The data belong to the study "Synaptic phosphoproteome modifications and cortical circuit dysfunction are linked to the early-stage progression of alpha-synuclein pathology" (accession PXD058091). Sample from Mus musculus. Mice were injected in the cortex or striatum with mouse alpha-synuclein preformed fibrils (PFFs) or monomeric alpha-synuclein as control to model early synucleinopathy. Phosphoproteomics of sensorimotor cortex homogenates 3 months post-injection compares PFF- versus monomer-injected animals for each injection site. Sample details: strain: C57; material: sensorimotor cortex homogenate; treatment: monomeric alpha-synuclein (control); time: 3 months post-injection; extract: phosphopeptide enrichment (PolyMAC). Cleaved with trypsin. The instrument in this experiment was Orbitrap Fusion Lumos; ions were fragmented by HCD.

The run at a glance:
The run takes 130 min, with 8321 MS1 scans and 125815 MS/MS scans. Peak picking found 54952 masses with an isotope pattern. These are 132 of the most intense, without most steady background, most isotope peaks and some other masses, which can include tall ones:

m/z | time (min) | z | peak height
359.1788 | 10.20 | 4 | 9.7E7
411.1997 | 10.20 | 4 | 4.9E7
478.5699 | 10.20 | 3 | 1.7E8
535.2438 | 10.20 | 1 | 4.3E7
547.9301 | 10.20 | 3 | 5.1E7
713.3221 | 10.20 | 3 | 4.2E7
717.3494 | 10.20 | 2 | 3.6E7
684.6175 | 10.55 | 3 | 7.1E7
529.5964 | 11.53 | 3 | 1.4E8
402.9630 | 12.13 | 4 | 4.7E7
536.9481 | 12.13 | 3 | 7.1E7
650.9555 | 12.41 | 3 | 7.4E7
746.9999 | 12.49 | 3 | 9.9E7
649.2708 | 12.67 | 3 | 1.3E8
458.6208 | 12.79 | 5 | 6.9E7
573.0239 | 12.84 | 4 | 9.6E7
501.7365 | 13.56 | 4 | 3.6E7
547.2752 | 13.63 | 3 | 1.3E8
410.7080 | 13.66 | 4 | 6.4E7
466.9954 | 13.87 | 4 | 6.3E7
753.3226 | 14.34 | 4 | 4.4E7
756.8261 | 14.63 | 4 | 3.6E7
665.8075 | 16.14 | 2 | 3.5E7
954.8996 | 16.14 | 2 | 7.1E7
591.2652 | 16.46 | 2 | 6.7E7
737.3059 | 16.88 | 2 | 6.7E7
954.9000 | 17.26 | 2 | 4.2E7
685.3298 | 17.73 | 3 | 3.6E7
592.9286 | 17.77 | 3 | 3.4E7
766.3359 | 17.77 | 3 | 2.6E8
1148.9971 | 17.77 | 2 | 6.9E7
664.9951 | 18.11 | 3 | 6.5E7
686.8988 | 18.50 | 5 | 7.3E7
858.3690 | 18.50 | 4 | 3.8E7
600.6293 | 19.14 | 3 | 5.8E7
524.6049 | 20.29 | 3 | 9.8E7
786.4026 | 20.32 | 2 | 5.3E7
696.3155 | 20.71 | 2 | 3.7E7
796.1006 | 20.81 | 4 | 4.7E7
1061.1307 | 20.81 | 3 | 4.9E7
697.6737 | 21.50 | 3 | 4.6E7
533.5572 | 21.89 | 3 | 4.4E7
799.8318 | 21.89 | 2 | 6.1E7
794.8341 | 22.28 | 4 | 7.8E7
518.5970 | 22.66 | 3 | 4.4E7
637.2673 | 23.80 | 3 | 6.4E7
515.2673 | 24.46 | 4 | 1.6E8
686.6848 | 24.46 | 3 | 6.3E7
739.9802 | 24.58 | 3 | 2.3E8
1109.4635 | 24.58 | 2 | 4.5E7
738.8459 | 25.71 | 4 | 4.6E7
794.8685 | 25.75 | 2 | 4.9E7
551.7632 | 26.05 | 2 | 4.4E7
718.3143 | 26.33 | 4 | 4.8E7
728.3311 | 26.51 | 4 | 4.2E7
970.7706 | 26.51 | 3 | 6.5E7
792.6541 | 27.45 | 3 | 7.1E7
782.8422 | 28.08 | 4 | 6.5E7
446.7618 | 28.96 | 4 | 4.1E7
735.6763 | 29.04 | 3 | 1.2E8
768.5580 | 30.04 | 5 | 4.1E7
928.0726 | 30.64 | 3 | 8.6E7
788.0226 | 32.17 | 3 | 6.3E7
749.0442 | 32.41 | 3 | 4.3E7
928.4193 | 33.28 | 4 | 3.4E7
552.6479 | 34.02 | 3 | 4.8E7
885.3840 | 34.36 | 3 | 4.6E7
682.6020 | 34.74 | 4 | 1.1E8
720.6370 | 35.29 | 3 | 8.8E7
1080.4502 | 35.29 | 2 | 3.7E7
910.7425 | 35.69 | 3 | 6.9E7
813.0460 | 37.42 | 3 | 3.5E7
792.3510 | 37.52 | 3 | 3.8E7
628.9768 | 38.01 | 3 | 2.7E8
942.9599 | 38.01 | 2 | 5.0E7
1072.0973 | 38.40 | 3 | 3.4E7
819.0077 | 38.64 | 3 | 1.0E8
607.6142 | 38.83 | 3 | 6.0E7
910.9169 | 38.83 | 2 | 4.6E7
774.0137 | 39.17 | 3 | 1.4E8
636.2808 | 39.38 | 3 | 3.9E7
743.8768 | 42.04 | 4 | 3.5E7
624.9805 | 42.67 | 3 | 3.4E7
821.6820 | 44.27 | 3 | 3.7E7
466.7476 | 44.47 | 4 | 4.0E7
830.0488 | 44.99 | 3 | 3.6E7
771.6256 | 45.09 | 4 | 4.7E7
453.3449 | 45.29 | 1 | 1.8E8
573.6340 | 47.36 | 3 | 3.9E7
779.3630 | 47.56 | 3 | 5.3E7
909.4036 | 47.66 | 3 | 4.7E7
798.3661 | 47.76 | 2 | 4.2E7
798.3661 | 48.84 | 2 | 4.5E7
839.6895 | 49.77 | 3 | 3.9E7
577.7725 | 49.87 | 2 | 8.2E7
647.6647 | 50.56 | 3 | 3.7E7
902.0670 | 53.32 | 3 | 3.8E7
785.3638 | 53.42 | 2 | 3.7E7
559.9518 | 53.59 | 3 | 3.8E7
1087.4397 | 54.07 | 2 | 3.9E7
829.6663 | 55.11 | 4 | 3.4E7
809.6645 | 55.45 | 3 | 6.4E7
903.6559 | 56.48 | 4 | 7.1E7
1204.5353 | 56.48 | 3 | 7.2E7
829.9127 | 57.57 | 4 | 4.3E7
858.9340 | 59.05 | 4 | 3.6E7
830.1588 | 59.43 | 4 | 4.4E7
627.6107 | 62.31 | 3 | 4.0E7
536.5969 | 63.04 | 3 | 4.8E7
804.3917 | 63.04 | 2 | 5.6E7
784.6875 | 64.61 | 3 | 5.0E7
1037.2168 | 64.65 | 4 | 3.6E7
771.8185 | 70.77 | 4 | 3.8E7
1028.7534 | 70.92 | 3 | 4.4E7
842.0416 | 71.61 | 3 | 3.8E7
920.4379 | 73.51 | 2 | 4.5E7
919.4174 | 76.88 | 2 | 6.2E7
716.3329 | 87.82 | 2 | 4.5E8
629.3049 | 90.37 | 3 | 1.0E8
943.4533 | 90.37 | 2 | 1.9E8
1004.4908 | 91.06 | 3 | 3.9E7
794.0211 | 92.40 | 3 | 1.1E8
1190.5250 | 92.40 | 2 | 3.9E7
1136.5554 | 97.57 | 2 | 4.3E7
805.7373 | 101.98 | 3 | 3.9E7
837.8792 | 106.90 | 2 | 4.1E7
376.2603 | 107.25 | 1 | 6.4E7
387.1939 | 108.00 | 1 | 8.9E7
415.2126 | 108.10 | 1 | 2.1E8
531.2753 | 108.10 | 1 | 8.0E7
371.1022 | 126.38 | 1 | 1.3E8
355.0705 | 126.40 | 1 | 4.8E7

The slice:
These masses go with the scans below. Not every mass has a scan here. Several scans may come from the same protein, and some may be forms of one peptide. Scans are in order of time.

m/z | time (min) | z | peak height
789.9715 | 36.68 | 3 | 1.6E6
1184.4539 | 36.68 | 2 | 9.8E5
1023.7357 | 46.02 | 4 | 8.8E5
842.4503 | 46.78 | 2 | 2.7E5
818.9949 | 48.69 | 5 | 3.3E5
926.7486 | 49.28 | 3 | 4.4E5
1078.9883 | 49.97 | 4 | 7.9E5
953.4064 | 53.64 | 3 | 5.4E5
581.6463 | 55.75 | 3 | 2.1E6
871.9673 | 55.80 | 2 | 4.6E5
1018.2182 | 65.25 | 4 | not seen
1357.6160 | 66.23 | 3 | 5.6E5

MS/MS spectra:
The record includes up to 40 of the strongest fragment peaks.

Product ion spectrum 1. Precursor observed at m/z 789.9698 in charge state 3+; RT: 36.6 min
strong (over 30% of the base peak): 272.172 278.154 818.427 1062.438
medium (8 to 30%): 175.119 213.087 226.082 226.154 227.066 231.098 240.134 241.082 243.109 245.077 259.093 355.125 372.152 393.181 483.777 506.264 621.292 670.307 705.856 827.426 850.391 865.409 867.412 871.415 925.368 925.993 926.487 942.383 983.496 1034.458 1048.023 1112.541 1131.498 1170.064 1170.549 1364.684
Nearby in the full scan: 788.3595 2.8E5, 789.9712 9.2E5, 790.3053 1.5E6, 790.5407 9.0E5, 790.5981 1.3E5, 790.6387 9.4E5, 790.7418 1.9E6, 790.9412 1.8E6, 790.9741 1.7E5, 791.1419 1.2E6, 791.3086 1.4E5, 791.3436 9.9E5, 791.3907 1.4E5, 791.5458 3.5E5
Match: EENQTGPTTT(+79.97)PS(+79.97)DTQDLDMK
Probability correct: 35%
Next best: EENQTGPTT(+79.97)TPS(+79.97)DTQDLDMK (prob. 15%); EENQT(+79.97)GPTTTPS(+79.97)DTQDLDMK (prob. 10%); EENQTGPT(+79.97)TTPS(+79.97)DTQDLDMK (prob. 10%); another sequence or form (prob. 30%)
Fragment annotation (top candidate): 278.15 -> y2, 393.18 -> y3, 506.26 -> y4, 621.29 -> y5, 850.39 -> y7, 259.09 -> b2, 1131.50 -> y10-H3PO4, 241.08 -> b2-H2O, 355.13 -> b3-H2O, 231.10 -> a2, 372.15 -> int(ENQ)

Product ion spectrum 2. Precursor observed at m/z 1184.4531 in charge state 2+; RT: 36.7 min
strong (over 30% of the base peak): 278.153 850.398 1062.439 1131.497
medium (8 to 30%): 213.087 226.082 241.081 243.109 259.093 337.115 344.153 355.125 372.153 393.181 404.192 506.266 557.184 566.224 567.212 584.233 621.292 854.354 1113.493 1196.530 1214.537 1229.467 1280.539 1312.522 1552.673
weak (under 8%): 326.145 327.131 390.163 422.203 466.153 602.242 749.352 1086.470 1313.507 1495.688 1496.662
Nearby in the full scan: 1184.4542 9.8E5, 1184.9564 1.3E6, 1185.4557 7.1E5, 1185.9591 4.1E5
Match: EENQTGPTTT(+79.97)PS(+79.97)DTQDLDMK
Probability correct: 85%
Next best: EENQTGPT(+79.97)TTPS(+79.97)DTQDLDMK (prob. 10%)
Fragment annotation (top candidate): 278.15 -> y2, 393.18 -> y3, 506.27 -> y4, 621.29 -> y5, 749.35 -> y6, 850.40 -> y7, 1229.47 -> y10, 259.09 -> b2, 602.24 -> b5, 1131.50 -> y10-H3PO4, 1312.52 -> y11-H3PO4, 241.08 -> b2-H2O, 355.13 -> b3-H2O, 584.23 -> b5-H2O, 243.11 -> int(NQ), 372.15 -> int(ENQ)

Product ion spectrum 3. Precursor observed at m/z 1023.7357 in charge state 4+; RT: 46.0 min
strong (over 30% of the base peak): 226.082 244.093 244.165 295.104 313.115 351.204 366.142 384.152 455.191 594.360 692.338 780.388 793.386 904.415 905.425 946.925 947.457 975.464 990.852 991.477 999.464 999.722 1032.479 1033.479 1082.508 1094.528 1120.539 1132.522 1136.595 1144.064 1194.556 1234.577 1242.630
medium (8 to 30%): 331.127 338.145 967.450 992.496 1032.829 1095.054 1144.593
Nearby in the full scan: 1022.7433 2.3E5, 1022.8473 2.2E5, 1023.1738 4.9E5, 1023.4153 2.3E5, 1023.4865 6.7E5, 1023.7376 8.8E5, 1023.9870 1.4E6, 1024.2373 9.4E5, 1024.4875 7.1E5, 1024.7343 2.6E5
Match: ENSAAPSPGRPQSAS(+79.97)PAKEEQKSETLVNAQQTPLGT(+79.97)PK as its M+1 isotope
Probability correct: 35%
Next best: ENSAAPSPGRPQS(+79.97)ASPAKEEQKSETLVNAQQTPLGT(+79.97)PK as its M+1 isotope (prob. 10%); ENSAAPS(+79.97)PGRPQSASPAKEEQKSETLVNAQQTPLGT(+79.97)PK as its M+1 isotope (prob. 5%); another sequence or form (prob. 50%)
Fragment annotation (top candidate): 244.17 -> y2, 692.34 -> y6, 793.39 -> y7, 1120.54 -> y10, 1234.58 -> y11, 244.09 -> b2, 331.13 -> b3, 967.45 -> b10, 594.36 -> y6-H3PO4, 904.42 -> y8-NH3, 1032.48 -> y9-NH3, 1136.60 -> y11-H3PO4, 226.08 -> b2-H2O, 313.12 -> b3-H2O, 384.15 -> b4-H2O, 455.19 -> b5-H2O, 905.43 -> y8-NH3 M+1, 1033.48 -> y9-NH3 M+1

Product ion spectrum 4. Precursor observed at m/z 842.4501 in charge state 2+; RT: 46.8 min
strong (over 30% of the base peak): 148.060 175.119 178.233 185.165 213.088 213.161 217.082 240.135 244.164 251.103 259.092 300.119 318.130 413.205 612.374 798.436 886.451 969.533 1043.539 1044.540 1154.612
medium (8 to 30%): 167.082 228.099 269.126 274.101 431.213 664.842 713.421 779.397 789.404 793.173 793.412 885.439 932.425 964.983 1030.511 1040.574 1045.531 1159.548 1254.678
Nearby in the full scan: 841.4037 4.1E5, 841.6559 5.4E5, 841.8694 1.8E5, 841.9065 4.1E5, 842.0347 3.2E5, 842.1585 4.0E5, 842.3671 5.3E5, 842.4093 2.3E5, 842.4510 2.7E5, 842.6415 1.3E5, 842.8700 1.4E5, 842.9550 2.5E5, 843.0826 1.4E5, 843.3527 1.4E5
Match: SETLVNAQQTPLGTPK
Probability correct: 99%
Fragment annotation: 244.16 -> y2, 612.37 -> y6, 713.42 -> y7, 969.53 -> y9, 1040.57 -> y10, 1154.61 -> y11, 217.08 -> b2, 318.13 -> b3, 431.21 -> b4, 300.12 -> b3-H2O, 413.21 -> b4-H2O

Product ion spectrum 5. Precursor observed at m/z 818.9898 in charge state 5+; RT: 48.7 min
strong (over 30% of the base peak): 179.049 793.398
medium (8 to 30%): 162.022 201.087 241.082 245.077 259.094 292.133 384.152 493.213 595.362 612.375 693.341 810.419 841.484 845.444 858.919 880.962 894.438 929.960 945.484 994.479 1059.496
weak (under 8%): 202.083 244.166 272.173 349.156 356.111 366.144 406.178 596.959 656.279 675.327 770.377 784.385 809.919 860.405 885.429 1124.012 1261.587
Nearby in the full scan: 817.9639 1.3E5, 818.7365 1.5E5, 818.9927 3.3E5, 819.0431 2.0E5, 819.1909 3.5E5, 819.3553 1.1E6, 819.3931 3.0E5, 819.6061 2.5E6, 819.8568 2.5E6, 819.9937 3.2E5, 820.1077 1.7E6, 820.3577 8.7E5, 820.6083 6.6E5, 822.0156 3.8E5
Match: ENSAAPS(+79.97)PGRPQSAS(+79.97)PAKEEQKSETLVNAQQTPLGTPK
Probability correct: 15%
Next best: ENSAAPS(+79.97)PGRPQSASPAKEEQKSETLVNAQQT(+79.97)PLGTPK (prob. 10%); ENSAAPSPGRPQSAS(+79.97)PAKEEQKSETLVNAQQT(+79.97)PLGTPK (prob. 5%); another sequence or form (prob. 70%)
Fragment annotation (top candidate): 244.17 -> y2, 612.38 -> y6, 841.48 -> y8, 384.15 -> b4-H2O, 1261.59 -> b13-H3PO4

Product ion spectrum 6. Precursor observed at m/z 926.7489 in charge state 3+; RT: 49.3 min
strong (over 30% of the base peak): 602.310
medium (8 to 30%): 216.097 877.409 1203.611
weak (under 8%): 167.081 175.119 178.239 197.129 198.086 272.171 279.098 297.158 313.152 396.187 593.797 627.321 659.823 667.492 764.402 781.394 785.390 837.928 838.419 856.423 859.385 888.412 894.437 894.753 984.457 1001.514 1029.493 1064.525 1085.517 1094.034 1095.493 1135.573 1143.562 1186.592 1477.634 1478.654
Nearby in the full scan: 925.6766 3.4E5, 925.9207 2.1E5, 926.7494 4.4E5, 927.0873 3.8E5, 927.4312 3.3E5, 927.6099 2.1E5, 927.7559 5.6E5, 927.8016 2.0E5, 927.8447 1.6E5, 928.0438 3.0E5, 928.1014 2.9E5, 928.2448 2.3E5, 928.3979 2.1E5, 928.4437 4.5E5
Match: YDSQLS(+79.97)SNEEKVDPGERPESYLR
Probability correct: 55%
Next best: YDSQLSS(+79.97)NEEKVDPGERPESYLR (prob. 30%); another sequence or form (prob. 15%)
Fragment annotation (top candidate): 175.12 -> y1, 764.40 -> y6, 1203.61 -> y10, 602.31 -> y10++, 659.82 -> y11++, 837.93 -> y14++, 279.10 -> b2, 1186.59 -> y10-NH3, 593.80 -> y10-NH3++, 1094.03 -> y19-H3PO4++, 1477.63 -> b13-H3PO4, 198.09 -> int(SQ-H2O), 216.10 -> int(SQ)

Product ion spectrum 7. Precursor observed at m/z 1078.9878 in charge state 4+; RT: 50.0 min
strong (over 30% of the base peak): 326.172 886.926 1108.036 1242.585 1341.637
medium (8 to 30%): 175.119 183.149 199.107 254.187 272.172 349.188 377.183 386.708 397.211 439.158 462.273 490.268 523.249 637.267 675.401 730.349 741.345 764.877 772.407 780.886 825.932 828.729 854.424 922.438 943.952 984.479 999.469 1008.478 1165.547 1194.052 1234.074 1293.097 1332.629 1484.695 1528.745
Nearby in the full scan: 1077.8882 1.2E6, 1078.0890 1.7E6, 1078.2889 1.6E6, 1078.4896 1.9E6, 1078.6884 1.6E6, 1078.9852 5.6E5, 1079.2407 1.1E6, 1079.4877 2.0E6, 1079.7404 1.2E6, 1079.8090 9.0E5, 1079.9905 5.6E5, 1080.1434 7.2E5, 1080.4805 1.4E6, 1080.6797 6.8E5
Match: EPAPLNGS(+79.97)AAELPATKEENQTGPTTTPS(+79.97)DTQDLDM(+15.99)KKPR as its M+1 isotope
Probability correct: 20%
Next best: EPAPLNGSAAELPATKEENQTGPTTT(+79.97)PS(+79.97)DTQDLDM(+15.99)KKPR as its M+1 isotope (prob. 5%); EPAPLNGS(+79.97)AAELPATKEENQTGPTTTPSDT(+79.97)QDLDM(+15.99)KKPR as its M+1 isotope (prob. 5%); EPAPLNGSAAELPAT(+79.97)KEENQTGPTTTPS(+79.97)DTQDLDM(+15.99)KKPR as its M+1 isotope (prob. 5%); another sequence or form (prob. 65%)
Fragment annotation (top candidate): 175.12 -> y1, 272.17 -> y2, 675.40 -> y5, 1242.59 -> b24++, 1293.10 -> b25++, 772.41 -> y6-H2O, 386.71 -> y6-H2O++, 1528.75 -> y13-H3PO4, 764.88 -> y13-H3PO4++, 1108.04 -> y20-H3PO4++, 1484.70 -> y26-NH3++, 377.18 -> b4-H2O, 490.27 -> b5-H2O, 1234.07 -> b24-NH3++, 199.11 -> a2

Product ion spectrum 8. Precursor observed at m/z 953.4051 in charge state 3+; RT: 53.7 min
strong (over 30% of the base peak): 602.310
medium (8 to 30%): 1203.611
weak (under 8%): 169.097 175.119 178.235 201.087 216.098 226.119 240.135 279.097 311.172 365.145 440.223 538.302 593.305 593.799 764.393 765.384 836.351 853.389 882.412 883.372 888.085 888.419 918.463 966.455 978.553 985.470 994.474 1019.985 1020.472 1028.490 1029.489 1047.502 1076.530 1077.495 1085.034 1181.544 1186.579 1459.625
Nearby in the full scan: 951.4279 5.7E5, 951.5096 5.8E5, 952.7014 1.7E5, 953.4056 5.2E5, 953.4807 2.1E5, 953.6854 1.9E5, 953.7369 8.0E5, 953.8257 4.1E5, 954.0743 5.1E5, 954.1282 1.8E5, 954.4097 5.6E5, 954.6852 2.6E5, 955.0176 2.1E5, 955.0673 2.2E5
Match: YDSQLS(+79.97)S(+79.97)NEEKVDPGERPESYLR
Probability correct: 40%
Next best: YDS(+79.97)QLS(+79.97)SNEEKVDPGERPESYLR (prob. 25%); YDS(+79.97)QLSS(+79.97)NEEKVDPGERPESYLR (prob. 25%)
Fragment annotation (top candidate): 175.12 -> y1, 538.30 -> y4, 764.39 -> y6, 1203.61 -> y10, 602.31 -> y10++, 279.10 -> b2, 1186.58 -> y10-NH3, 593.31 -> y10-H2O++, 593.80 -> y10-NH3++, 216.10 -> int(SQ), 440.22 -> int(PGER)

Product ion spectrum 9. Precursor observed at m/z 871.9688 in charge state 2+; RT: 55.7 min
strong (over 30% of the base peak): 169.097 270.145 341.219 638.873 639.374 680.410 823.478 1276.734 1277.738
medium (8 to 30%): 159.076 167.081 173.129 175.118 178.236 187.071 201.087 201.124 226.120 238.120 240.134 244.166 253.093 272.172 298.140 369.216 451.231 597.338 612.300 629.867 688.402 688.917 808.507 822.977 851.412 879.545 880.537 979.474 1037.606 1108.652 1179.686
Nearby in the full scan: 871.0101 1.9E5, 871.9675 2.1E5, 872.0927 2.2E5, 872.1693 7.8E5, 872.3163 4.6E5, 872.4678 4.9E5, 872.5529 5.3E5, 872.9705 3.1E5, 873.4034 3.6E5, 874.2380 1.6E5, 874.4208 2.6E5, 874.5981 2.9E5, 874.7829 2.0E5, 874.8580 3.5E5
Match: SLS(+79.97)VPAAGTAKPPTLPR
Probability correct: 85%
Next best: S(+79.97)LSVPAAGTAKPPTLPR (prob. 10%)
Fragment annotation (top candidate): 175.12 -> y1, 272.17 -> y2, 680.41 -> y6, 808.51 -> y7, 879.55 -> y8, 1037.61 -> y10, 1108.65 -> y11, 1179.69 -> y12, 1276.73 -> y13, 638.87 -> y13++, 688.40 -> y14++, 201.12 -> b2, 629.87 -> y13-H2O++, 270.15 -> b3-H3PO4, 369.22 -> b4-H3PO4, 173.13 -> a2, 822.98 -> p-H3PO4++, 159.08 -> int(GT), 169.10 -> int(PA), 240.13 -> int(PAA), 639.37 -> y13++ M+1, 1277.74 -> y13 M+1

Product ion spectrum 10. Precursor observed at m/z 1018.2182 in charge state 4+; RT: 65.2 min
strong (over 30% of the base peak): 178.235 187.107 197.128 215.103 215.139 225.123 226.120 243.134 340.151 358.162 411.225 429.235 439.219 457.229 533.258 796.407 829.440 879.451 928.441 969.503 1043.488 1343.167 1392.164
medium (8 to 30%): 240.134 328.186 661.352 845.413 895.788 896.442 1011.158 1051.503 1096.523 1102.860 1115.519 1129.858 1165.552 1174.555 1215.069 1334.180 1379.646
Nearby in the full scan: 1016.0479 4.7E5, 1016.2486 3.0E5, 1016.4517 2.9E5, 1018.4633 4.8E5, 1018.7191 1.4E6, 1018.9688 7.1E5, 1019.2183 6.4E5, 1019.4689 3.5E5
Match: EIDVLEFGESAPAASKENSAAPS(+79.97)PGRPQSAS(+79.97)PAKEEQK
Probability correct: 80%
Next best: EIDVLEFGESAPAASKENSAAPS(+79.97)PGRPQS(+79.97)ASPAKEEQK (prob. 5%); another sequence or form (prob. 15%)
Fragment annotation (top candidate): 533.26 -> y4, 661.35 -> y5, 829.44 -> y7, 243.13 -> b2, 358.16 -> b3, 457.23 -> b4, 969.50 -> y9-H3PO4, 796.41 -> y15-H3PO4++, 928.44 -> y17-H3PO4++, 225.12 -> b2-H2O, 340.15 -> b3-H2O, 439.22 -> b4-H2O, 215.14 -> a2, 429.24 -> a4, 187.11 -> int(DV-CO), 215.10 -> int(DV), 226.12 -> int(PQ), 240.13 -> int(APA), 328.19 -> int(IDV)

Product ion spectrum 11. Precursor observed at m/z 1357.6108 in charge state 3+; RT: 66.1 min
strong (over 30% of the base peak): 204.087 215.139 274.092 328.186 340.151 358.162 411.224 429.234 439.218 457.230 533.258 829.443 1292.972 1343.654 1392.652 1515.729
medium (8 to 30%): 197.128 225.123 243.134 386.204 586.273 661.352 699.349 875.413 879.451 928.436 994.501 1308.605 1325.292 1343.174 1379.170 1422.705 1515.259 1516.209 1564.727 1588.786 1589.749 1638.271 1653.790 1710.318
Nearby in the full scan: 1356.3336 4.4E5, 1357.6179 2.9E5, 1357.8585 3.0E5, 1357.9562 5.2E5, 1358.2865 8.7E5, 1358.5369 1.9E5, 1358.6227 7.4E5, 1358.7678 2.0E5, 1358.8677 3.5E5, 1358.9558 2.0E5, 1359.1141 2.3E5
Match: EIDVLEFGESAPAASKENSAAPS(+79.97)PGRPQSAS(+79.97)PAKEEQK as its M+1 isotope
Probability correct: 35%
Next best: EIDVLEFGESAPAASKENSAAPSPGRPQS(+79.97)AS(+79.97)PAKEEQK as its M+1 isotope (prob. 10%); EIDVLEFGESAPAASKENSAAPS(+79.97)PGRPQS(+79.97)ASPAKEEQK as its M+1 isotope (prob. 5%); another sequence or form (prob. 50%)
Fragment annotation (top candidate): 533.26 -> y4, 661.35 -> y5, 829.44 -> y7, 243.13 -> b2, 358.16 -> b3, 457.23 -> b4, 386.20 -> y3-H2O, 928.44 -> y17-H3PO4++, 225.12 -> b2-H2O, 340.15 -> b3-H2O, 439.22 -> b4-H2O, 215.14 -> a2, 429.23 -> a4, 328.19 -> int(IDV)

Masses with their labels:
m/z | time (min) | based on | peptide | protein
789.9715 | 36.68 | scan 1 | EENQTGPTTT(+79.97)PS(+79.97)DTQDLDMK (only a guess) | Palm, if the peptide is right
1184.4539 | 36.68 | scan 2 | EENQTGPTTT(+79.97)PS(+79.97)DTQDLDMK (site uncertain) | Palm
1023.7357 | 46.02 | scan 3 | ENSAAPSPGRPQSAS(+79.97)PAKEEQKSETLVNAQQTPLGT(+79.97)PK as its M+1 isotope (only a guess) | Palm, if the peptide is right
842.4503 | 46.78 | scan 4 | SETLVNAQQTPLGTPK | Palm
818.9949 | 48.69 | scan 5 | ENSAAPS(+79.97)PGRPQSAS(+79.97)PAKEEQKSETLVNAQQTPLGTPK (only a guess) | Palm, if the peptide is right
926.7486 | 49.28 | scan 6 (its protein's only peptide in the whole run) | YDSQLS(+79.97)SNEEKVDPGERPESYLR (site uncertain) | Slc39a6 (rests on one peptide)
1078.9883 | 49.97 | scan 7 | EPAPLNGS(+79.97)AAELPATKEENQTGPTTTPS(+79.97)DTQDLDM(+15.99)KKPR as its M+1 isotope (only a guess) | Palm, if the peptide is right
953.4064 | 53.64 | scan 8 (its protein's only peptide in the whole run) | YDSQLS(+79.97)S(+79.97)NEEKVDPGERPESYLR (site uncertain) | Slc39a6 (rests on one peptide)
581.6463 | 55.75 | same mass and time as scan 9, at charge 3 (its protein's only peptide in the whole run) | SLS(+79.97)VPAAGTAKPPTLPR (site uncertain) | Tsc2 (or a close relative) (rests on one peptide)
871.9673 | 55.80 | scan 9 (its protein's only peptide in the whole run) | SLS(+79.97)VPAAGTAKPPTLPR (site uncertain) | Tsc2 (or a close relative) (rests on one peptide)
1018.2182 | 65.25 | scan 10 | EIDVLEFGESAPAASKENSAAPS(+79.97)PGRPQSAS(+79.97)PAKEEQK (site uncertain) | Palm
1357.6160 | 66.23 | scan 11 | EIDVLEFGESAPAASKENSAAPS(+79.97)PGRPQSAS(+79.97)PAKEEQK as its M+1 isotope (only a guess) | Palm, if the peptide is right

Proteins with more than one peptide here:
- Scans 2, 4 and 10: 3 peptides of Paralemmin-1 (Palm, Q9Z0P4). These scans cover residues 94-147 and 354-373 of its 383 residues. Scans 1, 3, 5, 7 and 11 may belong here too.